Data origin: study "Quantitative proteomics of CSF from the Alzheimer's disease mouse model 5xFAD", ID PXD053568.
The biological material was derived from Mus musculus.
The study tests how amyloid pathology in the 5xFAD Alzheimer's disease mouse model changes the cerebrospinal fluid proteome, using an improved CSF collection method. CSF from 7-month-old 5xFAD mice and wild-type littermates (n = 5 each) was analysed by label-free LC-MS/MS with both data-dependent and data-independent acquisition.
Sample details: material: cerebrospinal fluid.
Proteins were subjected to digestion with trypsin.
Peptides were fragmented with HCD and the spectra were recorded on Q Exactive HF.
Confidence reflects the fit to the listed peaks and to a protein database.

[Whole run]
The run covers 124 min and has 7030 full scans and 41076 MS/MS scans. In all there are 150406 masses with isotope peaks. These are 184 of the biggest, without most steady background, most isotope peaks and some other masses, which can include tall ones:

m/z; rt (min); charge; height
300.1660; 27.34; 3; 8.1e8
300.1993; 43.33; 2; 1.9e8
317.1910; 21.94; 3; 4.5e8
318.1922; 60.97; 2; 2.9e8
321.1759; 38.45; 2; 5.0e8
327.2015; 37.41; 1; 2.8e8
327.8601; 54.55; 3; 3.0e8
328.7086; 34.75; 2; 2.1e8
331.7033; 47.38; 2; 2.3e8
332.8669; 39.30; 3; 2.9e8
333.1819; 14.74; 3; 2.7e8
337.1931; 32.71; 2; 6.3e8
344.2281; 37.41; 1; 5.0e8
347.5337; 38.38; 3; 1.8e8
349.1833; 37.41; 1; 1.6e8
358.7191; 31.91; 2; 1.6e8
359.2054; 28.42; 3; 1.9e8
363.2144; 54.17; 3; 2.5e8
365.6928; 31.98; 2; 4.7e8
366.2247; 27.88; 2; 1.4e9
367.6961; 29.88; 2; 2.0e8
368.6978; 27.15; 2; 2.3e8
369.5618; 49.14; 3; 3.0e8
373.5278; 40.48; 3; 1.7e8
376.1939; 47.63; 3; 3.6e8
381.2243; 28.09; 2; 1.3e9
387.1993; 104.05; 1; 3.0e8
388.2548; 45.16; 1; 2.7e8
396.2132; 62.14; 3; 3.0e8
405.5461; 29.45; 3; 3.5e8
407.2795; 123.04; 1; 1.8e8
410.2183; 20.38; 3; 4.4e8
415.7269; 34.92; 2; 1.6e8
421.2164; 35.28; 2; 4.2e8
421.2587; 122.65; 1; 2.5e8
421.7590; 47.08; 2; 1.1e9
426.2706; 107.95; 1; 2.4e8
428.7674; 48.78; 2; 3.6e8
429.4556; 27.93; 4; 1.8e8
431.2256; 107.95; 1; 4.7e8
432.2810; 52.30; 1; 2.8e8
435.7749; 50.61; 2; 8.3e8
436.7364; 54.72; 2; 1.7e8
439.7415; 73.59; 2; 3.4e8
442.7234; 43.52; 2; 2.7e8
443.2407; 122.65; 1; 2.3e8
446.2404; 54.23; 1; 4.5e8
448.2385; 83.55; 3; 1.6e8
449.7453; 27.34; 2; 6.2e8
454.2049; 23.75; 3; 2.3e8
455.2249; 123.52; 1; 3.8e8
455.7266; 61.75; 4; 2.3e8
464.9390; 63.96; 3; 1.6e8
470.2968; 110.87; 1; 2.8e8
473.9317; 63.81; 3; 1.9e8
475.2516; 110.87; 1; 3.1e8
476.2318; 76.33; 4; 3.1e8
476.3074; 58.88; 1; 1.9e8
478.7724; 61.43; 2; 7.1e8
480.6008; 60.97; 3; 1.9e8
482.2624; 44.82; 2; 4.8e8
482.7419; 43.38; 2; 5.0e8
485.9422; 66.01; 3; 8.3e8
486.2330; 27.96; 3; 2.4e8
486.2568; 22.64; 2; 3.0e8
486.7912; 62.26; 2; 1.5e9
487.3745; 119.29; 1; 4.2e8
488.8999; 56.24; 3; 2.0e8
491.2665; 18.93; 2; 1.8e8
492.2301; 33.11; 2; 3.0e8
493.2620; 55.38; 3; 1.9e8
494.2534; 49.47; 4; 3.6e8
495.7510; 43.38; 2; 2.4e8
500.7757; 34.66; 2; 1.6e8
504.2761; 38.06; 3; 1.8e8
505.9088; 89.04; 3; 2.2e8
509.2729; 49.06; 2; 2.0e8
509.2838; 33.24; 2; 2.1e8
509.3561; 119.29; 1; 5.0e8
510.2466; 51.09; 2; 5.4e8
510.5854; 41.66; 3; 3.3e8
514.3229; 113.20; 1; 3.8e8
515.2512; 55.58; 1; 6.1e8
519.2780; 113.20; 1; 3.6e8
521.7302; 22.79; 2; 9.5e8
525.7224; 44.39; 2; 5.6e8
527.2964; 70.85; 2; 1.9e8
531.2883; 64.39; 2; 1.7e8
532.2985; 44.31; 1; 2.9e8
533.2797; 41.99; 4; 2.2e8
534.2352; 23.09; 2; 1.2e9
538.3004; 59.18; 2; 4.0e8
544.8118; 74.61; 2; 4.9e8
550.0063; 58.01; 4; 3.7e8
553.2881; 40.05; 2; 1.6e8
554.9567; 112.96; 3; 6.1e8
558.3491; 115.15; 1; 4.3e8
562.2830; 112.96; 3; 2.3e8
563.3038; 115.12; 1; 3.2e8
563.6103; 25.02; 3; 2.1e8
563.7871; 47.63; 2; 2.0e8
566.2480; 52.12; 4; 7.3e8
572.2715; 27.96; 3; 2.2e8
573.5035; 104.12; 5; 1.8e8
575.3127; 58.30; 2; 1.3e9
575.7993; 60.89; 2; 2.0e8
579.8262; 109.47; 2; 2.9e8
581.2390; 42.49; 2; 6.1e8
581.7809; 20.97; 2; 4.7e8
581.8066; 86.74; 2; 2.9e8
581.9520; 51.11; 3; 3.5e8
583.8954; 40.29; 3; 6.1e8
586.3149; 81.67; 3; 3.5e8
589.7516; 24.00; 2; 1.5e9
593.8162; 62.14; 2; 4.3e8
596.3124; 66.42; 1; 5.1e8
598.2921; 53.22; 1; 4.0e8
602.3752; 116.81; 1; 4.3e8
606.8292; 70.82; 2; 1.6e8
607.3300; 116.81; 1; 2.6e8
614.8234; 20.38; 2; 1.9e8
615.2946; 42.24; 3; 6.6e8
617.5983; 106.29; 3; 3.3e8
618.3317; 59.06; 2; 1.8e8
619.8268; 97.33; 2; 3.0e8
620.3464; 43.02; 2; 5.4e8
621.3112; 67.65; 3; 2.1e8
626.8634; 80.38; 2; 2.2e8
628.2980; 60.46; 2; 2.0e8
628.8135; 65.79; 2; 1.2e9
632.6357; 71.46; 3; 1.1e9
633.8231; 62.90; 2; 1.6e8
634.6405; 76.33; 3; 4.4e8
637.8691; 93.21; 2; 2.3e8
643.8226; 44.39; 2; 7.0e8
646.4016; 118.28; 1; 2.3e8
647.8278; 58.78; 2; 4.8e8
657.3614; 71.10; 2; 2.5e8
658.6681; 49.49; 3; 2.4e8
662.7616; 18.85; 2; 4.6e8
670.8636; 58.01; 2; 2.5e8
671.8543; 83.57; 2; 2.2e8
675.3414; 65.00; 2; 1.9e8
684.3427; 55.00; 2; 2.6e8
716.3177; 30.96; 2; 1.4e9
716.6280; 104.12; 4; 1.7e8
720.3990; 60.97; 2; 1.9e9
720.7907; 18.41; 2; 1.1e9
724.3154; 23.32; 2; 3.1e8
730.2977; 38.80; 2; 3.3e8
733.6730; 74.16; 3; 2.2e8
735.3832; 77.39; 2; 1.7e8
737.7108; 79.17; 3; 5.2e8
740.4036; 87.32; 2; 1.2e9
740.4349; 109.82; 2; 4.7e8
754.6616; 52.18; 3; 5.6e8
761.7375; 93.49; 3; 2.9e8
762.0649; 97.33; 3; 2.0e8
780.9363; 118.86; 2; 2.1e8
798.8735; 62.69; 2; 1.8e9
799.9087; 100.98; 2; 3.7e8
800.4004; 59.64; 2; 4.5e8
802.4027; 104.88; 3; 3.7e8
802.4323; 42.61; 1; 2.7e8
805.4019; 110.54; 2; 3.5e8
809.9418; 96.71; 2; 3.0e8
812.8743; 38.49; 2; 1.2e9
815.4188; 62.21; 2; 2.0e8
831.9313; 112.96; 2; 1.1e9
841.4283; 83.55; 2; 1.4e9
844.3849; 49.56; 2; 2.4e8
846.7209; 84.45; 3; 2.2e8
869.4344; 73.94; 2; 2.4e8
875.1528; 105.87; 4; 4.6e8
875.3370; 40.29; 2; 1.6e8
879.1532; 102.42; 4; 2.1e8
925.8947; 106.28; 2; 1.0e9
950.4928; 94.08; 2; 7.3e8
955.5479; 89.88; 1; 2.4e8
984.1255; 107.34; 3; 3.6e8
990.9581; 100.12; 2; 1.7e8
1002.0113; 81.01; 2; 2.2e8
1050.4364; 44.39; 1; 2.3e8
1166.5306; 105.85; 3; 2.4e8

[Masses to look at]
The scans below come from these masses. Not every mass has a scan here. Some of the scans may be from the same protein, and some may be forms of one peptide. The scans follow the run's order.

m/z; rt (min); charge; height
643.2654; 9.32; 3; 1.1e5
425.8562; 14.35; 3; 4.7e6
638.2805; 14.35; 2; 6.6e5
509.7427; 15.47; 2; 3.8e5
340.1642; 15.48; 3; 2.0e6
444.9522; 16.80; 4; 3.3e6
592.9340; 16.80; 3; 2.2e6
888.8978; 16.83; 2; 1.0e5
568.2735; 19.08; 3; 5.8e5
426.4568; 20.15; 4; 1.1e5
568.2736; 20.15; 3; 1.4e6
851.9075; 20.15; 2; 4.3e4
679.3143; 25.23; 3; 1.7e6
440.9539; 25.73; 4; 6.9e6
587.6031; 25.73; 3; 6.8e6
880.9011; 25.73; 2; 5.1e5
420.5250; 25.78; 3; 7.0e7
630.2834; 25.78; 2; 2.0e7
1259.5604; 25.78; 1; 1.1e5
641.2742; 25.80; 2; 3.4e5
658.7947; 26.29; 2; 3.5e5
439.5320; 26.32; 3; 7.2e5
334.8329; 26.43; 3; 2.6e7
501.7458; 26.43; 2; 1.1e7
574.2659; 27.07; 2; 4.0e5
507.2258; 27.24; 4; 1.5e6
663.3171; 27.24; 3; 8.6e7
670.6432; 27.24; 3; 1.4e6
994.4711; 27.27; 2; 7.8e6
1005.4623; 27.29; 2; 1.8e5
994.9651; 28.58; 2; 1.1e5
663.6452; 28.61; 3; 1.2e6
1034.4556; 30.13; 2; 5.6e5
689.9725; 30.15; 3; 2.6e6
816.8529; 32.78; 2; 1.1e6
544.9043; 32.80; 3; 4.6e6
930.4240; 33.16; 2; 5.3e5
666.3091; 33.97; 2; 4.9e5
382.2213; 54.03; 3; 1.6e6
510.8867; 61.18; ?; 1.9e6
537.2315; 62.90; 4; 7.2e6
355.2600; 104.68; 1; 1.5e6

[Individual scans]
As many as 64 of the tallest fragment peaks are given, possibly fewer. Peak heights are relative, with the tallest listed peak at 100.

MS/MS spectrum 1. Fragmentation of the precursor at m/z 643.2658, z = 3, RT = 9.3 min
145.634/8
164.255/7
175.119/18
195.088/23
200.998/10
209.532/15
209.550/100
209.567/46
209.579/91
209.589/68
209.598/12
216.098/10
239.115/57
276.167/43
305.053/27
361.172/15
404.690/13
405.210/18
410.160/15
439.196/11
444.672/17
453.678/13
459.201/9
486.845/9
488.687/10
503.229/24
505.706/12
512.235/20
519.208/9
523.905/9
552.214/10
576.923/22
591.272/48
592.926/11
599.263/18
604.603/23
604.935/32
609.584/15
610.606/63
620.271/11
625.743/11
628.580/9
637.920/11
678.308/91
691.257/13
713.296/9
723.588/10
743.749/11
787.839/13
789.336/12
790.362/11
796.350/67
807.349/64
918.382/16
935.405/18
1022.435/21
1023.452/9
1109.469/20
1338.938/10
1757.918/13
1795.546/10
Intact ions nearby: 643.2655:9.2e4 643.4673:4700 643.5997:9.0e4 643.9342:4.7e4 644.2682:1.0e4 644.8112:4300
Assignment: THS[+79.9663]REQSSQESGEETR - 98%
Protein: Secretogranin-1 (Chgb, P16014)
Marked peaks: y6 at 678.308, y14-H3PO4 2+ at 796.350, y7 at 807.349, parent-H3PO4 3+ at 610.606, b2 at 239.115, y5 at 591.272, y2 at 276.167, y9 at 1022.435, b9-H3PO4 2+ at 512.235, y10 at 1109.469, y3 at 405.210, y8 at 935.405, y1 at 175.119, b7-H2O 2+ at 444.672, y8-NH3 at 918.382, b6 2+ at 410.160, b6-H3PO4 2+ at 361.172, y15 3+ at 609.584, b7 2+ at 453.678, b7-H3PO4 2+ at 404.690, b5 at 691.257, y7-H2O at 789.336, b10 2+ at 625.743, b11-H3PO4 2+ at 620.271, b9-H2O 2+ at 552.214, internal QS at 216.098, b9-H3PO4 at 1023.452, b13-H3PO4 2+ at 713.296, y8-H2O 2+ at 459.201

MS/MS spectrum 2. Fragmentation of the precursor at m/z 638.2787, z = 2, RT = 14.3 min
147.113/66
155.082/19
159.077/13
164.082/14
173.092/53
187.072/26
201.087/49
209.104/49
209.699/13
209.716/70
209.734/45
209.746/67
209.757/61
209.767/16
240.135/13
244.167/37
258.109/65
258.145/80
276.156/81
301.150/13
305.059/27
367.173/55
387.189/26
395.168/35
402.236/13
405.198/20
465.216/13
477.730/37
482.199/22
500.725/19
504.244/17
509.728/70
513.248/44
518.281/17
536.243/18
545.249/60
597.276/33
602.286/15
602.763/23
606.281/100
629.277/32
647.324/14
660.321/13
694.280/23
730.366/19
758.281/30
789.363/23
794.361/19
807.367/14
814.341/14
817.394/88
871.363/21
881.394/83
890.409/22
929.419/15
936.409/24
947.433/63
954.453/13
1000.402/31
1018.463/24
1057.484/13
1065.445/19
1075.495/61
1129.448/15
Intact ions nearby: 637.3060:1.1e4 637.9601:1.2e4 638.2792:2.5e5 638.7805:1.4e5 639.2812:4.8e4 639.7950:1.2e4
Assignment: ADAHSM[+15.9949]ELEEK - 99%
Protein: Secretogranin-1 (Chgb, P16014)
Marked peaks: parent-CH4SO 2+ at 606.281, y7-CH4SO at 817.394, y7 at 881.394, y2 at 276.156, y2-H2O at 258.145, y8 2+ at 509.728, y1 at 147.113, b3 at 258.109, y9 2+ at 545.249, a4 at 367.173, internal AH at 209.104, y9-CH4SO 2+ at 513.248, y8-CH4SO 2+ at 477.730, b4 at 395.168, parent-H2O 2+ at 629.277, b9 at 1000.402, b7 at 758.281, y3-H2O at 387.189, b2 at 187.072, b9-CH4SO at 936.409, y10 2+ at 602.763, b7-CH4SO at 694.280, b5 at 482.199, b8 at 871.363, y3 at 405.198, y6 at 794.361, b10-CH4SO at 1065.445, y6-CH4SO at 730.366, y8-H2O 2+ at 500.725, y9-H2O 2+ at 536.243, y4 at 518.281, b10 at 1129.448, b8-CH4SO at 807.367, y5 at 647.324, y8-CH4SO at 954.453, a2 at 159.077

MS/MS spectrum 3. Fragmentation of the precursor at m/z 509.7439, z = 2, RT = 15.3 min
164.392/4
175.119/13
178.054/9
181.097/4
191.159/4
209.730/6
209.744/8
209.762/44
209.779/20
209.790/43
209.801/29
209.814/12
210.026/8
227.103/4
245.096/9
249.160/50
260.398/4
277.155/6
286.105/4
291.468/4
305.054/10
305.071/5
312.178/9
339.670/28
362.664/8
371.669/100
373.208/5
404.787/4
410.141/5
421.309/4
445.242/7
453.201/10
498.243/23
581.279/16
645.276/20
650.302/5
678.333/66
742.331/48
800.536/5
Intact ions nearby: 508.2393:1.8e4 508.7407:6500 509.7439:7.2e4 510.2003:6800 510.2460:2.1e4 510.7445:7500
Assignment: IYPM[+15.9949]GEHR - 99%
Protein: Secretogranin-1 (Chgb, P16014)
Marked peaks: y6 2+ at 371.669, y6-CH4SO at 678.333, a2 at 249.160, y6 at 742.331, y6-CH4SO 2+ at 339.670, y4 at 498.243, y5 at 645.276, y5-CH4SO at 581.279, y1 at 175.119, y7 2+ at 453.201, internal PM[+15.9949] at 245.096, y2 at 312.178, y6-H2O 2+ at 362.664, b2 at 277.155

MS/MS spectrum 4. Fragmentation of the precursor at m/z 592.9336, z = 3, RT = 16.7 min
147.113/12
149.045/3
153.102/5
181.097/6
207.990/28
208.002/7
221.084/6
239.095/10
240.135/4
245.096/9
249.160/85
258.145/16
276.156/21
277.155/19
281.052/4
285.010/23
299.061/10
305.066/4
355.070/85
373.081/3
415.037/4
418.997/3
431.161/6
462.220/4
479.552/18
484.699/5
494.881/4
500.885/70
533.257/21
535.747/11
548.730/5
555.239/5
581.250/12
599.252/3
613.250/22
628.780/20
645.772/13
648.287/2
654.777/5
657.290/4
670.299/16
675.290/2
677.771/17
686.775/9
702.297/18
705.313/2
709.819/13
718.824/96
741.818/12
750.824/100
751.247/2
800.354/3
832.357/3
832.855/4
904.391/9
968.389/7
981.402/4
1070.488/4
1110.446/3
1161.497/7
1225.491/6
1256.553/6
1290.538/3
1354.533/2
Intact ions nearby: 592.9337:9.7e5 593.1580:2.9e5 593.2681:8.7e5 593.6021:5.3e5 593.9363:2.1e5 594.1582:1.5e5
Compared with scan 3, this peptide measures about 758.31 Da heavier. The peaks in common include scan 3's b2. Moved by the same mass, divided by the ion's charge: that scan's y2 to 1070.488 (y9 here), y4 to 1256.553 (y11 here), y6 2+ to 750.824 (y13 2+ here), y7 2+ to 832.357 (y14 2+ here).
Assignment: IYPM[+15.9949]GEHREDAGEEK - 99%
Protein: Secretogranin-1 (Chgb, P16014)
Marked peaks: y13 2+ at 750.824, y13-CH4SO 2+ at 718.824, a2 at 249.160, y13 3+ at 500.885, y5 at 533.257, y2 at 276.156, y11 2+ at 628.780, b2 at 277.155, y12 2+ at 702.297, y2-H2O at 258.145, y12-CH4SO 2+ at 670.299, y1 at 147.113, y13-H2O 2+ at 741.818, y9 2+ at 535.747, y11 at 1256.553, internal PM[+15.9949]GE at 431.161, y14 3+ at 555.239, y14 2+ isotope at 832.855, y9 at 1070.488, y4 at 462.220, y14-CH4SO 2+ at 800.354, y14 2+ at 832.357, y6 at 648.287

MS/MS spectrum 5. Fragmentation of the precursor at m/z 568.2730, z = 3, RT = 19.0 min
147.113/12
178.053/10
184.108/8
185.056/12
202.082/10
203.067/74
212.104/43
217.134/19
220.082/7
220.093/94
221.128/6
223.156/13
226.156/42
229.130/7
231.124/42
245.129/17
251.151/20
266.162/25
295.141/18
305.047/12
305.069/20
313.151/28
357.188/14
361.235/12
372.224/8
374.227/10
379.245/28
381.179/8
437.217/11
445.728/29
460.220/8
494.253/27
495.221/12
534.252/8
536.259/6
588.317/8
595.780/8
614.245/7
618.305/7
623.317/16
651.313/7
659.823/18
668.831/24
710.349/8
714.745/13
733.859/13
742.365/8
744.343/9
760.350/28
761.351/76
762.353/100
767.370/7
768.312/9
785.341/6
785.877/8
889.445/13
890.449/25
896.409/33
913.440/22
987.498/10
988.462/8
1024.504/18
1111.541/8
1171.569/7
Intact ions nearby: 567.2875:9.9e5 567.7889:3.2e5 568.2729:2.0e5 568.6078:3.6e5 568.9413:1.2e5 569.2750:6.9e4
Assignment: KHIEDSGEKPNTFSN - 99%
Protein: Secretogranin-1 (Chgb, P16014)
Marked peaks: y2 at 220.093, y2-NH3 at 203.067, b8 at 896.409, internal PNT at 313.151, b3 at 379.245, b2 at 266.162, b12 2+ at 668.831, b12-H2O 2+ at 659.823, internal PNT-H2O at 295.141, b9 at 1024.504, b5 at 623.317, b3-H2O at 361.235, internal HIED at 495.221, y2-H2O at 202.082, b6 at 710.349, internal PNTF at 460.220, b13 2+ at 742.365, b14 2+ at 785.877, b11 2+ at 618.305, b7 at 767.370

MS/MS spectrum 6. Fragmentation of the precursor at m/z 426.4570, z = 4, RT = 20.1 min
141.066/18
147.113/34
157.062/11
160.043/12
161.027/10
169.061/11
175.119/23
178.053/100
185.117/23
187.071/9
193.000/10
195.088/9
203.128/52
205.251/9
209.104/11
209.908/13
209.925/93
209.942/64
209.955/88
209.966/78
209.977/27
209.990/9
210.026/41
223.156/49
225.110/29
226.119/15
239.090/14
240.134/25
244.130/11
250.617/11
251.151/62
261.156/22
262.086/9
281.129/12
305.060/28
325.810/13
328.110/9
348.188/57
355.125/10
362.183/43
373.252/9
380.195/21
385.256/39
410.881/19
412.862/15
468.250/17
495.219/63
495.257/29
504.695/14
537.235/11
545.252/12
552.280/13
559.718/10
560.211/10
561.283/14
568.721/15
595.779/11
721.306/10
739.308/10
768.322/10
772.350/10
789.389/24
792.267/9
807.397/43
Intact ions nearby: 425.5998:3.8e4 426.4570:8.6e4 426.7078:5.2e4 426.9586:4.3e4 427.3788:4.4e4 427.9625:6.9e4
Assignment: HIEDSGEKPNTFSNK - 99%
Protein: Secretogranin-1 (Chgb, P16014)
Marked peaks: b4 at 495.219, b2 at 251.151, y3 at 348.188, a2 at 223.156, y7 at 807.397, b3-H2O at 362.183, y1 at 147.113, y4 at 495.257, y7-H2O at 789.389, y2 at 261.156, b3 at 380.195, y8 2+ at 468.250, y10 2+ at 561.283, y10-H2O 2+ at 552.280, b10-H2O 2+ at 545.252, b11-H2O 2+ at 595.779, y2-NH3 at 244.130, b7 at 768.322

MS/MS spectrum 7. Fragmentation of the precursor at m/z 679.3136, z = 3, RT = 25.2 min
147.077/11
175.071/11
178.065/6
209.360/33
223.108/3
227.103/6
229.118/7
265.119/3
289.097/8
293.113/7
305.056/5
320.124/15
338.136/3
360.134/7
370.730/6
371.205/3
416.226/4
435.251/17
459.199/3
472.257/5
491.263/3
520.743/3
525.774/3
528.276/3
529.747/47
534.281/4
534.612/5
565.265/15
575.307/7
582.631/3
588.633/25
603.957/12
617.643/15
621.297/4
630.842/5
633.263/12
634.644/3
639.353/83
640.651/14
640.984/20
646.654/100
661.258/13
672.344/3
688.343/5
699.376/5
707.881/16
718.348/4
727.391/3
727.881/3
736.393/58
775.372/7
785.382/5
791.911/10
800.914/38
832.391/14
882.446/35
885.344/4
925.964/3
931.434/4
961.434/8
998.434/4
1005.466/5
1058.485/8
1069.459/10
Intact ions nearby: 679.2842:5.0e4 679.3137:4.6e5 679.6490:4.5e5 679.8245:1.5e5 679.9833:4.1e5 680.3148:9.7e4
Assignment: SSYEGHPLS[+79.9663]EERRPSPK - 70%; else SSYEGHPLSEERRPS[+79.9663]PK - 20%
Protein: Secretogranin-1 (Chgb, P16014)
Marked peaks, assuming the first: parent-H3PO4 3+ at 646.654, y11-H3PO4 2+ at 639.353, y13-H3PO4 2+ at 736.393, y14-H3PO4 2+ at 800.914, y15-H3PO4 2+ at 882.446, y7 2+ at 435.251, y12-H3PO4 2+ at 707.881, b3-H2O at 320.124, b6 at 661.258, a6 at 633.263, b2 at 175.071, a2 at 147.077, b10-H3PO4 at 1069.459, internal YE at 293.113, y6 2+ at 370.730, y13 2+ at 785.382, y11 2+ at 688.343, y9-H3PO4 2+ at 534.281, y15 2+ at 931.434, internal YE-CO at 265.119, y16-H3PO4 2+ at 925.964, b3 at 338.136, y8-NH3 2+ at 491.263

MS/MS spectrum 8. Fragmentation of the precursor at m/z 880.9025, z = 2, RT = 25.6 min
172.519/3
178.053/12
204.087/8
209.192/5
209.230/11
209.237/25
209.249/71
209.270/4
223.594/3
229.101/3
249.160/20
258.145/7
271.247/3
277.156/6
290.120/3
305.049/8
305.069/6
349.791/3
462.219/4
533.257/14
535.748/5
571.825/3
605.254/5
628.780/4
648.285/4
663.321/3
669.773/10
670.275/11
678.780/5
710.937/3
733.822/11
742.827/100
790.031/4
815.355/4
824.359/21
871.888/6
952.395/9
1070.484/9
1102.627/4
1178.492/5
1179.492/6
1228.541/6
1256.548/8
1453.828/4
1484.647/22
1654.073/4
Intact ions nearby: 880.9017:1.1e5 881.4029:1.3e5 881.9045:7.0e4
Compared with scan 4, the neutral mass is about 15.99 Da lighter. Shared peaks include that scan's b2, y4, y5, y6, y9, y9 2+, y11 and y11 2+. Moved by the same mass, divided by the ion's charge: that scan's y13 2+ to 742.827, y14 2+ to 824.359.
Assignment: IYPMGEHREDAGEEK - 99%
Protein: Secretogranin-1 (Chgb, P16014)
Marked peaks: y13 2+ at 742.827, y13 at 1484.647, y14 2+ at 824.359, a2 at 249.160, y5 at 533.257, y13-H2O 2+ at 733.822, y9 at 1070.484, y11 at 1256.548, y2-H2O at 258.145, b10 at 1228.541, parent-H2O 2+ at 871.888, b2 at 277.156, y9 2+ at 535.748, y11 2+ at 628.780, y4 at 462.219, y14-H2O 2+ at 815.355, y6 at 648.285, internal PM at 229.101

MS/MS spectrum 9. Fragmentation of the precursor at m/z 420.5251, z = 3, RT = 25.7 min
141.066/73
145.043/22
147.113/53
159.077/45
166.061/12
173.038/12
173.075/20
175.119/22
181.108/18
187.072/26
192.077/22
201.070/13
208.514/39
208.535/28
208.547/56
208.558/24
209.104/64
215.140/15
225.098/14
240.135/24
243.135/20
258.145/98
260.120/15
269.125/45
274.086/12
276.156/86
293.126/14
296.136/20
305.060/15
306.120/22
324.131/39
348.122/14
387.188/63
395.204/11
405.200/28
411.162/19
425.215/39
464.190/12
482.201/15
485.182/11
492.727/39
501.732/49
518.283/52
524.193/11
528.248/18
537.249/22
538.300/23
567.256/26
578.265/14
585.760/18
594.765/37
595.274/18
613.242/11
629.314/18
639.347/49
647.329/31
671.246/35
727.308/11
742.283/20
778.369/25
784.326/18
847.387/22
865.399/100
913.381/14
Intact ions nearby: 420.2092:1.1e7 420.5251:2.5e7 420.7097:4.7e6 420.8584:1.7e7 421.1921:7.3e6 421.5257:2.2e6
Against scan 2, the neutral mass is about 15.99 Da lighter. Recurring here: that scan's b2, b5, y1, y2, y3, y4 and y5. Moved by the same mass, divided by the ion's charge: scan 2's b7 to 742.283, y6 to 778.369, y7 to 865.399, y8 2+ to 501.732, y9 2+ to 537.249.
Assignment: ADAHSMELEEK - 99%
Protein: Secretogranin-1 (Chgb, P16014)
Marked peaks: y7 at 865.399, y2-H2O at 258.145, y2 at 276.156, internal AH at 209.104, y3-H2O at 387.188, y1 at 147.113, y4 at 518.283, y8 2+ at 501.732, a2 at 159.077, internal DAH at 324.131, y8-H2O 2+ at 492.727, y10 2+ at 594.765, y5 at 647.329, y3 at 405.200, b2 at 187.072, y6 at 778.369, y9 2+ at 537.249, y7-H2O at 847.387, b7 at 742.283, internal AHS at 296.136, internal EL at 243.135, internal DAHS at 411.162, internal AH-CO at 181.108, y5-H2O at 629.314, y9-H2O 2+ at 528.248, y10-H2O 2+ at 585.760, internal EL-CO at 215.140, b5 at 482.201, internal SME at 348.122, internal HS at 225.098, b5-H2O at 464.190, b6 at 613.242, internal HSME at 485.182

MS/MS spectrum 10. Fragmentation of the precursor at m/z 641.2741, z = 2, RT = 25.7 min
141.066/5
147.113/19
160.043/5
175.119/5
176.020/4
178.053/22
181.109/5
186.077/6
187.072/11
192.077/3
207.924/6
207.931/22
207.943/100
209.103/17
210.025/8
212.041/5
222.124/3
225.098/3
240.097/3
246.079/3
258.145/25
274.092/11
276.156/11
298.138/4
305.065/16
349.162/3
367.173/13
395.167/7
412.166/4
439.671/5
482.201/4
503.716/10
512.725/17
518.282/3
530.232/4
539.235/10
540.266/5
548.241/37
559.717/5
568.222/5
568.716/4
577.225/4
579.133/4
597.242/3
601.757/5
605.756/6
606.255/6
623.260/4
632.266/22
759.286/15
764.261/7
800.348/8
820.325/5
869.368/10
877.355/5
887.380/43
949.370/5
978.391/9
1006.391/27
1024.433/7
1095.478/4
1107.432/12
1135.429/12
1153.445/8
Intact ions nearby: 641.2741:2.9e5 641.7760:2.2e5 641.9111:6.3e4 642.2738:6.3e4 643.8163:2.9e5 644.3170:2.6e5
Compared with scan 9, this peptide measures about 21.98 Da heavier. The peaks in common include scan 9's b2, b5, y1, y2 and y4. Moved by the same mass, divided by the ion's charge: that scan's b7 to 764.261, y6 to 800.348, y7 to 887.380, y8 2+ to 512.725, y9 2+ to 548.241.
Assignment: ADAHSMELEEK with a sodium ion in place of a proton (+21.982 Da) (unlocalised) - 90%
Protein: Secretogranin-1 (Chgb, P16014)
Marked peaks: y7 at 887.380, y9 2+ at 548.241, b9 at 1006.391, y2-H2O at 258.145, parent-H2O 2+ at 632.266, y1 at 147.113, internal AH at 209.103, y8 2+ at 512.725, a4 at 367.173, b10 at 1135.429, a10 at 1107.432, y2 at 276.156, b2 at 187.072, y8-H2O 2+ at 503.716, y9-H2O 2+ at 539.235, y7-H2O at 869.368, a9 at 978.391, y6 at 800.348, y8 at 1024.433, b4 at 395.167, b7 at 764.261, y10 2+ isotope at 606.255, y10 2+ at 605.756, b10 2+ at 568.222, internal AH-CO at 181.109, b8 at 877.355, b5 at 482.201, y9 at 1095.478, y10-NH3 2+ at 597.242, internal HS at 225.098, y4 at 518.282, b3-H2O at 240.097

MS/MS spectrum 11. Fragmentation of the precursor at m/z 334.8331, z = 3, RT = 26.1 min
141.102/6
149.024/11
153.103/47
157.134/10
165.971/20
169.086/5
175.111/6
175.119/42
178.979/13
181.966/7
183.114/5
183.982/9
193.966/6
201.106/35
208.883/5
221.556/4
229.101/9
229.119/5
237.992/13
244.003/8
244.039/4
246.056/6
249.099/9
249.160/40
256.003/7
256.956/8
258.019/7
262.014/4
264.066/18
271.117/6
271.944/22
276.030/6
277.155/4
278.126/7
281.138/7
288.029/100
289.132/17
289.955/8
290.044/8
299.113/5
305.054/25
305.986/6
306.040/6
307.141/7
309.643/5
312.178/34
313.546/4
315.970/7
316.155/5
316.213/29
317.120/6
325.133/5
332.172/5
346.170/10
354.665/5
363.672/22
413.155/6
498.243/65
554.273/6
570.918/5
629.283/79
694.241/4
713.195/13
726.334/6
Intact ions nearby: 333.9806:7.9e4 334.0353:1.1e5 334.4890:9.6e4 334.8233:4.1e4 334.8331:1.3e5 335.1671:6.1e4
Compared with scan 3, the neutral mass is about 16.00 Da lighter. Recurring here: scan 3's b2, y1, y2 and y4. Moved by the same mass, divided by the ion's charge: that scan's y5 to 629.283, y6 to 726.334, y6 2+ to 363.672.
Assignment: IYPMGEHR - 98%
Protein: Secretogranin-1 (Chgb, P16014)
Marked peaks: y5 at 629.283, y4 at 498.243, y1 at 175.119, a2 at 249.160, y2 at 312.178, y6 2+ at 363.672, y6 at 726.334, y6-H2O 2+ at 354.665, b2 at 277.155

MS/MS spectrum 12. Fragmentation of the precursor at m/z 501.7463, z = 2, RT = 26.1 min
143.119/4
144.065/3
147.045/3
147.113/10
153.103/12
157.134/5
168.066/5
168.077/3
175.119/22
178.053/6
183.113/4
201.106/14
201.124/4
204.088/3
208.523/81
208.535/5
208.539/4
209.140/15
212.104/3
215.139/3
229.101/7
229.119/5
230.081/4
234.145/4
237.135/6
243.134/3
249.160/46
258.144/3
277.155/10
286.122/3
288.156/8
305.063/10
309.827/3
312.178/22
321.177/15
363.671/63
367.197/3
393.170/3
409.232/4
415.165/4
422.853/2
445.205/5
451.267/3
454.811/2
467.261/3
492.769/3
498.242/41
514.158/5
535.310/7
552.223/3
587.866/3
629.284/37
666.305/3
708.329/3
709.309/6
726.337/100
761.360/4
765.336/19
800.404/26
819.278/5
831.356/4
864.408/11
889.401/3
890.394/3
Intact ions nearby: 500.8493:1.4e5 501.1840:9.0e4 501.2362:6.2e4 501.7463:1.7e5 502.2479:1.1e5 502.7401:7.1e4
Same neutral mass as scan 11, at another charge and at about the same time. Recurring here: that scan's b2, y1, y2, y4, y5, y6 and y6 2+.
Assignment: IYPMGEHR - 99%
Protein: Secretogranin-1 (Chgb, P16014)
Marked peaks: y6 at 726.337, y6 2+ at 363.671, a2 at 249.160, y4 at 498.242, y5 at 629.284, y1 at 175.119, y2 at 312.178, internal PM-CO at 201.106, b2 at 277.155, internal PM at 229.101, y6-NH3 at 709.309, y7 2+ at 445.205, internal PMGE at 415.165, internal PMG at 286.122, internal PMGEH at 552.223, y7 at 889.401, y6-H2O at 708.329

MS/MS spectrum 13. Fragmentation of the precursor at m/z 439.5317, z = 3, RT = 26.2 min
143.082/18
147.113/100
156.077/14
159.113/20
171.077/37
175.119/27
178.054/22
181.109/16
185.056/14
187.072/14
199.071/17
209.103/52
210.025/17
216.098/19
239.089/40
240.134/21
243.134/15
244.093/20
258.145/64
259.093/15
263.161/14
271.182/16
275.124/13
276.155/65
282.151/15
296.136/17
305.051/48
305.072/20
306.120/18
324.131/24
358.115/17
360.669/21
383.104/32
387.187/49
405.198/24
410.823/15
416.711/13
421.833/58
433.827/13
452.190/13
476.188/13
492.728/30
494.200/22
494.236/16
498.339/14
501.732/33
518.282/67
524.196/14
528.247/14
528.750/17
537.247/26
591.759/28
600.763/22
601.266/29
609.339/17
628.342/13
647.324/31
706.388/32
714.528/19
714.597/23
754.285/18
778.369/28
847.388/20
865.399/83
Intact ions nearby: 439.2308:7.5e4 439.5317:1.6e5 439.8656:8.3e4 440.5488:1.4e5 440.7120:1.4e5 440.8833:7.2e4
Against scan 9, this peptide measures about 57.02 Da heavier. Recurring here: that scan's y2, y3, y4, y5, y6, y7, y8 2+ and y9 2+. Moved by the same mass: scan 9's b2 to 244.093.
Assignment: [+57.0215]-ADAHSMELEEK - 70%
Protein: Secretogranin-1 (Chgb, P16014), if the peptide is right
Marked peaks: y1 at 147.113, y7 at 865.399, y4 at 518.282, y2 at 276.155, y2-H2O at 258.145, internal AH at 209.103, y3-H2O at 387.187, y8 2+ at 501.732, y5 at 647.324, y8-H2O 2+ at 492.728, y6 at 778.369, y9 2+ at 537.247, internal DAH at 324.131, y3 at 405.198, y7-H2O at 847.388, b2 at 244.093, a2 at 216.098, internal AHS at 296.136, y9-H2O 2+ isotope at 528.750, internal AH-CO at 181.109, internal EL at 243.134, internal EE at 259.093, y9-H2O 2+ at 528.247, internal DA at 187.072, b4 at 452.190

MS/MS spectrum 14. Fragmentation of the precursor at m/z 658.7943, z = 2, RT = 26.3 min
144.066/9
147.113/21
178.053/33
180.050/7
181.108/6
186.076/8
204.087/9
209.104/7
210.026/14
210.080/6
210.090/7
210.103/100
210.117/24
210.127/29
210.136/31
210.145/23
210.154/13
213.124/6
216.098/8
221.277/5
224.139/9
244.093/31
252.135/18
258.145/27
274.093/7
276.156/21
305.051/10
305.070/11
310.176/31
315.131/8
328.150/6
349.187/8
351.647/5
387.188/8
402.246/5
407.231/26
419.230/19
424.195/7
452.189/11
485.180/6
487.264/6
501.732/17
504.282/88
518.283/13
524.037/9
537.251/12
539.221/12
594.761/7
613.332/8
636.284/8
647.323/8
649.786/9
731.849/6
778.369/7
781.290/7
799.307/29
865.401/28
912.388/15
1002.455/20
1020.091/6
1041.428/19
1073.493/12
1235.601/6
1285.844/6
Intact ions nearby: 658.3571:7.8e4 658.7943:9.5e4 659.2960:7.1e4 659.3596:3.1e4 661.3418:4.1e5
Against scan 9, the neutral mass is about 57.02 Da heavier. Recurring here: scan 9's y2, y4, y5, y6, y7, y8 2+, y9 2+ and y10 2+. Moved by the same mass: that scan's b2 to 244.093, b5 to 539.221, b7 to 799.307.
Assignment: [+57.0215]-ADAHSMELEEK - 85%
Protein: Secretogranin-1 (Chgb, P16014)
Marked peaks: b2 at 244.093, b7 at 799.307, y7 at 865.401, y2-H2O at 258.145, y2 at 276.156, y1 at 147.113, y8 at 1002.455, b9 at 1041.428, y8 2+ at 501.732, b8 at 912.388, y4 at 518.283, y9 2+ at 537.251, y9 at 1073.493, b5 at 539.221, b4 at 452.189, parent-H2O 2+ at 649.786, a2 at 216.098, y5 at 647.323, b3 at 315.131, y3-H2O at 387.188, y7-H2O 2+ at 424.195, y10 2+ at 594.761, y6 at 778.369, b7-H2O at 781.290, internal HSME at 485.180

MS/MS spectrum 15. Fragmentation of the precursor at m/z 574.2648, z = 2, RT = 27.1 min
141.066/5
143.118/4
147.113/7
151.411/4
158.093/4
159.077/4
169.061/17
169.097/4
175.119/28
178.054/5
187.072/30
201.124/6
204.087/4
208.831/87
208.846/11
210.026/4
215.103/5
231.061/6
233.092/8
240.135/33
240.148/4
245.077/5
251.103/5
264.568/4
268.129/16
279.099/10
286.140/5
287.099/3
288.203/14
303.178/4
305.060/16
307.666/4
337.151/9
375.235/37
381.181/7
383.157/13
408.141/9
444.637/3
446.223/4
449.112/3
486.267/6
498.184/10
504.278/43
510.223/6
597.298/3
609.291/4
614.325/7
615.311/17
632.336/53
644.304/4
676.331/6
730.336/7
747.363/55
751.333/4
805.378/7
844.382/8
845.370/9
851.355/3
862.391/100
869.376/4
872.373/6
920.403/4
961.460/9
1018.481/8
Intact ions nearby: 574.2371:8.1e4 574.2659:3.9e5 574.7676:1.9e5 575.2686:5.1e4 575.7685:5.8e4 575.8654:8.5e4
Assignment: EGVDDQESLR - 99%
Protein: Secretogranin-1 (Chgb, P16014)
Marked peaks: y7 at 862.391, y6 at 747.363, y5 at 632.336, y4 at 504.278, y3 at 375.235, b2 at 187.072, y1 at 175.119, b2-H2O at 169.061, y5-NH3 at 615.311, b3-H2O at 268.129, y2 at 288.203, b4-H2O at 383.157, b5-H2O at 498.184, y8 at 961.460, y7-NH3 at 845.370, y7-H2O at 844.382, y9 at 1018.481, y6-NH3 at 730.336, y5-H2O at 614.325, internal DD at 231.061, y4-H2O at 486.267, internal SL at 201.124, b3 at 286.140, internal VD at 215.103, y1-NH3 at 158.093, y5-H2O 2+ at 307.666, a2 at 159.077

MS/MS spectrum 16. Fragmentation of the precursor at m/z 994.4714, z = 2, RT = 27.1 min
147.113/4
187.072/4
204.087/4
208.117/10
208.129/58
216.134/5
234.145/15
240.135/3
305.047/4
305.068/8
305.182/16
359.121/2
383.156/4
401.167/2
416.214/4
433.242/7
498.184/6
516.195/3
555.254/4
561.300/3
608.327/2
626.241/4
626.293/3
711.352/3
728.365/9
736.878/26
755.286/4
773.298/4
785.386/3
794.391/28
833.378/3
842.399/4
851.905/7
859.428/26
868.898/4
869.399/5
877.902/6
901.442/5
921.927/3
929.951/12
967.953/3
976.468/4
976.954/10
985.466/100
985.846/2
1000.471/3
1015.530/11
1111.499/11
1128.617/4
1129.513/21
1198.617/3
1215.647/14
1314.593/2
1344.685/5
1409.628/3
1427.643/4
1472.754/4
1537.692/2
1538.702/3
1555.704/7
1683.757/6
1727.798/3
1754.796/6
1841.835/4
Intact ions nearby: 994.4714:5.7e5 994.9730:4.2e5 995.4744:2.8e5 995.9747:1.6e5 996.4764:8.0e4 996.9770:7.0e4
Against scan 15, the neutral mass is about 840.41 Da heavier. Recurring here: that scan's b2. Shifted by that mass: that scan's y1 to 1015.530 (y9 here), y2 to 1128.617 (y10 here), y3 to 1215.647 (y11 here), y4 to 1344.685 (y12 here), y5 to 1472.754 (y13 here).
Assignment: EGVDDQESLRPSNQQASK - 99%
Protein: Secretogranin-1 (Chgb, P16014)
Marked peaks: parent-H2O 2+ at 985.466, y14 2+ at 794.391, y8 at 859.428, y13 2+ at 736.878, b10 at 1129.513, y3 at 305.182, y2 at 234.145, y11 at 1215.647, y17 2+ at 929.951, b10-H2O at 1111.499, y9 at 1015.530, y13-NH3 2+ at 728.365, y15 2+ at 851.905, y4 at 433.242, b14 at 1555.704, b15 at 1683.757, b16 at 1754.796, b5-H2O at 498.184, b16 2+ at 877.902, y16 2+ at 901.442, y12 at 1344.685, b16-H2O 2+ isotope at 869.399, y2-H2O at 216.134, y1 at 147.113, b7-H2O at 755.286, b13 at 1427.643, y4-NH3 at 416.214, y13 at 1472.754, y10 at 1128.617, internal PSNQQ at 555.254, b16-H2O 2+ at 868.898, b7 at 773.298, b2 at 187.072, b17 at 1841.835, b4-H2O at 383.156, b6-H2O at 626.241, b5 at 516.195, b15-H2O 2+ at 833.378, y14-H2O 2+ at 785.386, y5 at 561.300, b14-H2O isotope at 1538.702, internal PSNQQA at 626.293, b13-H2O at 1409.628, y11-NH3 at 1198.617, b14-H2O at 1537.692, internal DDQ at 359.121, y11 2+ at 608.327, b4 at 401.167

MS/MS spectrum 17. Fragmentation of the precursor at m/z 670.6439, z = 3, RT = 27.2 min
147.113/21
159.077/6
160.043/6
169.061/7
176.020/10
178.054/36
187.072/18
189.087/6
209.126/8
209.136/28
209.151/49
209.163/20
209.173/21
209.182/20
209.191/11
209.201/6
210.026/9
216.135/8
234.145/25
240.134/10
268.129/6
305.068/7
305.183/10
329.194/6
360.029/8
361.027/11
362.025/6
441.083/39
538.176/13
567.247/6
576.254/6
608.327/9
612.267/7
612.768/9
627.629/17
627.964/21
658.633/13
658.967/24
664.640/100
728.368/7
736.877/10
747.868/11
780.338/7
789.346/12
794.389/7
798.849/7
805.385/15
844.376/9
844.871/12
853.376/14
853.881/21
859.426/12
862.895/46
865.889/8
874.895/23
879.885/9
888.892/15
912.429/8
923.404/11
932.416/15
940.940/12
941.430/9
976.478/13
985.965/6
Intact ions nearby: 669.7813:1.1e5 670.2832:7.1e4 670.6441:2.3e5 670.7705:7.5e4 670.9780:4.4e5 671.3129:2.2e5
Compared with scan 16, this peptide measures about 21.98 Da heavier. Recurring here: scan 16's b2, y1, y2, y3, y8, y11 2+ and y13 2+. Moved by the same mass, divided by the ion's charge: scan 16's b5 to 538.176, b16 2+ to 888.892, y14 2+ to 805.385, y15 2+ to 862.895, y16 2+ to 912.429.
Assignment: EGVDDQESLRPSNQQASK with a sodium ion in place of a proton (+21.982 Da); the site is not settled - 90%
Protein: Secretogranin-1 (Chgb, P16014)
Marked peaks: parent-H2O 3+ at 664.640, y15 2+ at 862.895, y2 at 234.145, y17 3+ isotope at 627.964, b15 2+ isotope at 853.881, y1 at 147.113, b2 at 187.072, y17 3+ at 627.629, y14 2+ at 805.385, b16 2+ at 888.892, b17 2+ at 932.416, b15 2+ at 853.376, b5 at 538.176, y17 2+ at 940.940, b15-H2O 2+ isotope at 844.871, b14 2+ at 789.346, y8 at 859.426, b17-H2O 2+ at 923.404, y3 at 305.183, y13 2+ at 736.877, y11 2+ at 608.327, b16-H2O 2+ at 879.885, b15-H2O 2+ at 844.376, y16 2+ at 912.429, y2-H2O at 216.135, b2-H2O at 169.061, y13-NH3 2+ at 728.368, b14-H2O 2+ at 780.338, a2 at 159.077, b3-H2O at 268.129, b10 2+ at 576.254, b10-H2O 2+ at 567.247

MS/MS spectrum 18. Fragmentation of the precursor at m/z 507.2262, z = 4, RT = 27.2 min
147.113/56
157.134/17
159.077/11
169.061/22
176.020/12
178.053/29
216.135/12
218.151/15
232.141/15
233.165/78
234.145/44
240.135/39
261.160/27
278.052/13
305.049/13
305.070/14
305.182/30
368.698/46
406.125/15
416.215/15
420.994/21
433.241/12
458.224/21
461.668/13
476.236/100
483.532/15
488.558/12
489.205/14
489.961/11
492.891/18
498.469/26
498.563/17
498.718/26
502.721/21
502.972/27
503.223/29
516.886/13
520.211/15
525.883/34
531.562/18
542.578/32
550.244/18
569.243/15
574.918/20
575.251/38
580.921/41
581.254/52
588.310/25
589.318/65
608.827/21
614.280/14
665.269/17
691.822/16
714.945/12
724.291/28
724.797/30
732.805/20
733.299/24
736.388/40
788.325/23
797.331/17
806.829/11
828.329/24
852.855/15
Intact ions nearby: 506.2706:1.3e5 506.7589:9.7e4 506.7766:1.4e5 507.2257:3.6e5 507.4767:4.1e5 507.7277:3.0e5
Assignment: unassigned

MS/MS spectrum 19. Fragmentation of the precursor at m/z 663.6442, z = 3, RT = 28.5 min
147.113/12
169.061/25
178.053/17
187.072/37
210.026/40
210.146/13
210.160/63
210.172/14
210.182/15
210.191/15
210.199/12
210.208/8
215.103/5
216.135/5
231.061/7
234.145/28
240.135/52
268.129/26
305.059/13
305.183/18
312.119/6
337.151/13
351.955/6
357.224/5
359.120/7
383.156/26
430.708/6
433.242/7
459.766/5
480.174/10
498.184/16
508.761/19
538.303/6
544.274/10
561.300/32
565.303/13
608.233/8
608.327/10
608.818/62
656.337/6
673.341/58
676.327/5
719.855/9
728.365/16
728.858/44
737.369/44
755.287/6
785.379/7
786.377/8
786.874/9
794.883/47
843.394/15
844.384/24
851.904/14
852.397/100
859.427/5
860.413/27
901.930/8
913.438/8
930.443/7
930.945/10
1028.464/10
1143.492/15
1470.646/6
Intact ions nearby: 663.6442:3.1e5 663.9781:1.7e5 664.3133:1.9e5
Against scan 16, this peptide measures about 0.98 Da heavier. Shared peaks include scan 16's b2, y1, y2, y3, y4 and y5. Moved by the same mass, divided by the ion's charge: that scan's y8 to 860.413, y11 2+ to 608.818, y13 2+ to 737.369, y14 2+ to 794.883, y15 2+ to 852.397.
Assignment: EGVDDQESLRPSN[+0.9840]QQASK - 99%
Protein: Secretogranin-1 (Chgb, P16014)
Marked peaks: y15 2+ at 852.397, y11 2+ at 608.818, y12 2+ at 673.341, y14 2+ at 794.883, y13 2+ at 737.369, y13-NH3 2+ at 728.858, b2 at 187.072, y5 at 561.300, y2 at 234.145, y8 at 860.413, b3-H2O at 268.129, b4-H2O at 383.156, b2-H2O at 169.061, y9 2+ at 508.761, y3 at 305.183, y13-H2O 2+ at 728.365, b5-H2O at 498.184, y8-NH3 at 843.394, y10 2+ at 565.303, y1 at 147.113, y5-NH3 at 544.274, y17 2+ isotope at 930.945, y14-NH3 2+ isotope at 786.874, y16 2+ at 901.930, y14-NH3 2+ at 786.377, y4 at 433.242, y17 2+ at 930.443, internal DD at 231.061, internal DDQ at 359.120, y8 2+ at 430.708, b7-H2O at 755.287, y2-H2O at 216.135, y6 at 676.327, internal VD at 215.103, internal SLR at 357.224

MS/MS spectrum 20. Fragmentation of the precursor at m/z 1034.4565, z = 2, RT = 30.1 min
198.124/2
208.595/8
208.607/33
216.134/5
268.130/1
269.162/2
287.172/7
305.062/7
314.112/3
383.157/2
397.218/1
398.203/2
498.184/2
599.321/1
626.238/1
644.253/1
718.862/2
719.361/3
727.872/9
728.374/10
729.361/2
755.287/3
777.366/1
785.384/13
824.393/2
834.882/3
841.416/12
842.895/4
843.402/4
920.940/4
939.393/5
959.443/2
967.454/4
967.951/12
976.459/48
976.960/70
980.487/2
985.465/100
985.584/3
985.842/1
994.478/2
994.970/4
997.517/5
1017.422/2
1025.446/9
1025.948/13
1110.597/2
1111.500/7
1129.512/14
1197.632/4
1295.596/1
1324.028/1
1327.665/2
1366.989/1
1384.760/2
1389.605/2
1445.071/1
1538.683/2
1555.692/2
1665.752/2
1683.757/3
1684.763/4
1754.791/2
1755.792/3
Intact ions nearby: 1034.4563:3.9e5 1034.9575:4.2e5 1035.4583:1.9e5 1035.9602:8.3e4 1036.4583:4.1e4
Compared with scan 16, this peptide measures about 79.97 Da heavier. The peaks in common include that scan's b10, b14, b15 and b16. Moved by the same mass: that scan's y2 to 314.112, y8 to 939.393.
Assignment: EGVDDQESLRPSNQQAS[+79.9663]K - 99%
Protein: Secretogranin-1 (Chgb, P16014)
Marked peaks: parent-H3PO4 2+ at 985.465, b10 at 1129.512, parent-NH3 2+ at 1025.948, y14-H3PO4 2+ at 785.384, y8-H3PO4 at 841.416, y13-H3PO4 2+ isotope at 728.374, parent-H2O 2+ at 1025.446, y13-H3PO4 2+ at 727.872, b10-H2O at 1111.500, y3-H3PO4 at 287.172, y8 at 939.393, y2-H3PO4 at 216.134, y9-H3PO4 at 997.517, y11-H3PO4 at 1197.632, y15-H3PO4 2+ isotope at 843.402, b15 isotope at 1684.763, y15-H3PO4 2+ at 842.895, y17-H3PO4 2+ at 920.940, y2 at 314.112, b15 at 1683.757, b16 isotope at 1755.792, b7-H2O at 755.287, b14 at 1555.692, y10-H3PO4 at 1110.597, b14-NH3 at 1538.683, b5-H2O at 498.184, b4-H2O at 383.157, b16 at 1754.791, b15-H2O at 1665.752, y11-H3PO4 2+ at 599.321, b3-H2O at 268.130, b6-H2O at 626.238, b6 at 644.253

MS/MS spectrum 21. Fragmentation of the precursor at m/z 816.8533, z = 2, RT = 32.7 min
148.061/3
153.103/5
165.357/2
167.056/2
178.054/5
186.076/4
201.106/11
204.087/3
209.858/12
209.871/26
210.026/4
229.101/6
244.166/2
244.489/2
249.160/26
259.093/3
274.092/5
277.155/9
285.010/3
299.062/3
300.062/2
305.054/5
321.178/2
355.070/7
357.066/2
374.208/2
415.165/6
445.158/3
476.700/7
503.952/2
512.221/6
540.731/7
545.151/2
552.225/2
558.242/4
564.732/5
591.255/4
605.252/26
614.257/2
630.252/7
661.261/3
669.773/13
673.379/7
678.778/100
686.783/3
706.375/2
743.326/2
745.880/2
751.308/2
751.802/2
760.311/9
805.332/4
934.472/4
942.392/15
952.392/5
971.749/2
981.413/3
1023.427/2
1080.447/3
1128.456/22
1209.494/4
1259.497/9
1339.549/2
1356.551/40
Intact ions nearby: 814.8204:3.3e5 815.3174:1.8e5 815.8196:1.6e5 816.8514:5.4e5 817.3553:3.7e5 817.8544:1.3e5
Compared with scan 8, this peptide measures about 128.10 Da lighter. Recurring here: scan 8's b2. Shifted by that mass, divided by the ion's charge: that scan's y9 to 942.392 (y8 here), y11 to 1128.456 (y10 here), y11 2+ to 564.732 (y10 2+ here), y13 to 1356.551 (y12 here), y13 2+ to 678.778 (y12 2+ here).
Assignment: IYPMGEHREDAGEE - 99%
Protein: Secretogranin-1 (Chgb, P16014)
Marked peaks: y12 2+ at 678.778, y12 at 1356.551, a2 at 249.160, y10 at 1128.456, y8 at 942.392, y12-H2O 2+ at 669.773, internal PM-CO at 201.106, y11 at 1259.497, b2 at 277.155, y13 2+ at 760.311, y11 2+ at 630.252, internal PM at 229.101, internal PMGE at 415.165, y10 2+ at 564.732, y7 at 805.332, y2-H2O at 259.093, y1 at 148.061, internal PMGEH at 552.225, b3 at 374.208, y13-NH3 2+ at 751.802, b13 2+ at 743.326, y13-H2O 2+ at 751.308

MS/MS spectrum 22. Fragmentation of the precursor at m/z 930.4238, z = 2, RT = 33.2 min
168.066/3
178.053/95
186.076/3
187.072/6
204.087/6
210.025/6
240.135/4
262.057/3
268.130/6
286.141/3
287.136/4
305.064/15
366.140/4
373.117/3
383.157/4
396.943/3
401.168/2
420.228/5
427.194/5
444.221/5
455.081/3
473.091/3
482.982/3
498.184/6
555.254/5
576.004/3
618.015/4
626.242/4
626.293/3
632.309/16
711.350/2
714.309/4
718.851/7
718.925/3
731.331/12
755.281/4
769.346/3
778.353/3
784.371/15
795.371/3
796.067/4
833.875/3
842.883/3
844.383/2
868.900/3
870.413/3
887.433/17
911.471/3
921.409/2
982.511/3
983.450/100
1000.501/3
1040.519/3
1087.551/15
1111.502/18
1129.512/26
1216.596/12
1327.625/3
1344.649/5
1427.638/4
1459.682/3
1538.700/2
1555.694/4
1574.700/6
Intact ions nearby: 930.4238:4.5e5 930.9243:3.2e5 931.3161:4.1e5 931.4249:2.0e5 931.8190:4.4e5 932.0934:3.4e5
Compared with scan 16, this peptide measures about 128.10 Da lighter. The peaks in common include scan 16's b2, b4, b10, b13 and b14. Shifted by that mass: scan 16's y8 to 731.331 (y7 here), y9 to 887.433 (y8 here), y11 to 1087.551 (y10 here), y12 to 1216.596 (y11 here), y13 to 1344.649 (y12 here).
Assignment: EGVDDQESLRPSNQQAS - 99%
Protein: Secretogranin-1 (Chgb, P16014)
Marked peaks: b10 at 1129.512, b10-H2O at 1111.502, y8 at 887.433, y10 at 1087.551, y7 at 731.331, y11 at 1216.596, b2 at 187.072, b5-H2O at 498.184, y14 at 1574.700, b3-H2O at 268.130, internal PSNQQ at 555.254, internal PSNQ at 427.194, y8 2+ at 444.221, y12 at 1344.649, b6-H2O at 626.242, b14 at 1555.694, b4-H2O at 383.157, y7-NH3 at 714.309, b7-H2O at 755.281, y3-H2O at 287.136, b13 at 1427.638, b14-H2O 2+ at 769.346, y13 at 1459.682, b15-NH3 2+ at 833.875, y8-NH3 at 870.413, y12-NH3 at 1327.625, b16-H2O 2+ at 868.900, b14 2+ at 778.353, y9-H2O at 982.511, b3 at 286.141, internal PSNQQA at 626.293, b4 at 401.168, parent-H2O 2+ at 921.409

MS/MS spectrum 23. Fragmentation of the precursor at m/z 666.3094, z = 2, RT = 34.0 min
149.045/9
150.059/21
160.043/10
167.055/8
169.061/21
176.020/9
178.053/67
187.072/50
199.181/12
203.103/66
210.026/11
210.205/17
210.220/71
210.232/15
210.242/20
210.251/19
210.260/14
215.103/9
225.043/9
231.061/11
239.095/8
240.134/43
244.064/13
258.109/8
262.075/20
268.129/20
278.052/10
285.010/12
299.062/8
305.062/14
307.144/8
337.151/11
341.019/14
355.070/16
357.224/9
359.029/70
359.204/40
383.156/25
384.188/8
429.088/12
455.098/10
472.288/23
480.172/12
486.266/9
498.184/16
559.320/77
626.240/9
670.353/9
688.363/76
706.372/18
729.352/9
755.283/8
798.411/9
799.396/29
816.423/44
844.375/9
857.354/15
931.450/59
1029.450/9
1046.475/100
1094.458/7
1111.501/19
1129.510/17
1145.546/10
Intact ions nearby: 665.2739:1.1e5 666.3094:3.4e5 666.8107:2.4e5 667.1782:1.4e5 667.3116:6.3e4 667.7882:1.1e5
Relative to scan 15, the neutral mass is about 184.09 Da heavier. The peaks in common include that scan's b2. Moved by the same mass: scan 15's y1 to 359.204 (y3 here), y2 to 472.288 (y4 here), y3 to 559.320 (y5 here), y4 to 688.363 (y6 here), y5 to 816.423 (y7 here).
Assignment: EGVDDQESLRPS - 99%
Protein: Secretogranin-1 (Chgb, P16014)
Marked peaks: y9 at 1046.475, y5 at 559.320, y6 at 688.363, y2 at 203.103, y8 at 931.450, b2 at 187.072, y7 at 816.423, y3 at 359.204, y7-NH3 at 799.396, b4-H2O at 383.156, y4 at 472.288, b2-H2O at 169.061, b3-H2O at 268.129, b10-H2O at 1111.501, b10 at 1129.510, b5-H2O at 498.184, internal DD at 231.061, y10 at 1145.546, y6-H2O at 670.353, internal ESLR at 486.266, y7-H2O at 798.411, b6-H2O at 626.240, internal VD at 215.103, internal SLR at 357.224, y9-NH3 at 1029.450, internal QE at 258.109, b7-H2O at 755.283

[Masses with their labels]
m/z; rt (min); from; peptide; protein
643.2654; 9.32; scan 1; THS[+79.9663]REQSSQESGEETR; Chgb
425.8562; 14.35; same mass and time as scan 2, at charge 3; ADAHSM[+15.9949]ELEEK; Chgb
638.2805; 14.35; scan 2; ADAHSM[+15.9949]ELEEK; Chgb
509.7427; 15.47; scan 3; IYPM[+15.9949]GEHR; Chgb
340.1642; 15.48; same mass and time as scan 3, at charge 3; IYPM[+15.9949]GEHR; Chgb
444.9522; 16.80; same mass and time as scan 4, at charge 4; IYPM[+15.9949]GEHREDAGEEK; Chgb
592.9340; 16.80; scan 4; IYPM[+15.9949]GEHREDAGEEK; Chgb
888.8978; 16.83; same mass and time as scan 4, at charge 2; IYPM[+15.9949]GEHREDAGEEK; Chgb
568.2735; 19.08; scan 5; KHIEDSGEKPNTFSN; Chgb
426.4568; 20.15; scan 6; HIEDSGEKPNTFSNK; Chgb
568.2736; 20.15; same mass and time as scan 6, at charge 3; HIEDSGEKPNTFSNK; Chgb
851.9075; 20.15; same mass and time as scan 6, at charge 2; HIEDSGEKPNTFSNK; Chgb
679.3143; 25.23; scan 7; SSYEGHPLS[+79.9663]EERRPSPK (site uncertain); Chgb
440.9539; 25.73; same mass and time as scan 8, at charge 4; IYPMGEHREDAGEEK; Chgb
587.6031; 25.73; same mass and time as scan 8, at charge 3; IYPMGEHREDAGEEK; Chgb
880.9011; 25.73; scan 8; IYPMGEHREDAGEEK; Chgb
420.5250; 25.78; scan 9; ADAHSMELEEK; Chgb
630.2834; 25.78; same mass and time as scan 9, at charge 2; ADAHSMELEEK; Chgb
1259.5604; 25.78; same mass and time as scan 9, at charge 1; ADAHSMELEEK; Chgb
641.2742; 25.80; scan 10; ADAHSMELEEK with a sodium ion in place of a proton (+21.982 Da) (unlocalised); Chgb
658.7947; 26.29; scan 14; [+57.0215]-ADAHSMELEEK; Chgb
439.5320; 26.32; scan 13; [+57.0215]-ADAHSMELEEK (uncertain); Chgb, if the peptide is right
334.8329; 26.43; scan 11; IYPMGEHR; Chgb
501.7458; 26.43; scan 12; IYPMGEHR; Chgb
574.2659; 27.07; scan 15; EGVDDQESLR; Chgb
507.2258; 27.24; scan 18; unassigned; -
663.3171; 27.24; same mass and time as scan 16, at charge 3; EGVDDQESLRPSNQQASK; Chgb
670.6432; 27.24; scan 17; EGVDDQESLRPSNQQASK plus a sodium ion in place of a proton (+21.982 Da), site not determined; Chgb
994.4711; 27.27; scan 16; EGVDDQESLRPSNQQASK; Chgb
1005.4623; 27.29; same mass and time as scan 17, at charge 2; EGVDDQESLRPSNQQASK, carrying a sodium ion in place of a proton (+21.982 Da) at an undetermined site; Chgb
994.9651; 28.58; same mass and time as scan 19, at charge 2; EGVDDQESLRPSN[+0.9840]QQASK; Chgb
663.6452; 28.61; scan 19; EGVDDQESLRPSN[+0.9840]QQASK; Chgb
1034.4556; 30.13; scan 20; EGVDDQESLRPSNQQAS[+79.9663]K; Chgb
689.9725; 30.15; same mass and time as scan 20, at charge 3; EGVDDQESLRPSNQQAS[+79.9663]K; Chgb
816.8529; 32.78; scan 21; IYPMGEHREDAGEE; Chgb
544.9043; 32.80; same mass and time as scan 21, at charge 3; IYPMGEHREDAGEE; Chgb
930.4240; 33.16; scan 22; EGVDDQESLRPSNQQAS; Chgb
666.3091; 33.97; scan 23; EGVDDQESLRPS; Chgb
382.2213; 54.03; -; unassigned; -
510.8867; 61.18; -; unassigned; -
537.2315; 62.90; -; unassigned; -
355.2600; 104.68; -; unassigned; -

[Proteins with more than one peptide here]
- Scans 1, 2, 3, 4, 5, 6, 7, 8, 9, 10, 11, 12, 14, 15, 16, 17, 19, 20, 21, 22 and 23: 12 peptides of Secretogranin-1 (Chgb, P16014). These scans cover residues 131-148, 170-200, 216-242 and 300-316 of its 677 residues. Scan 13 may belong here too.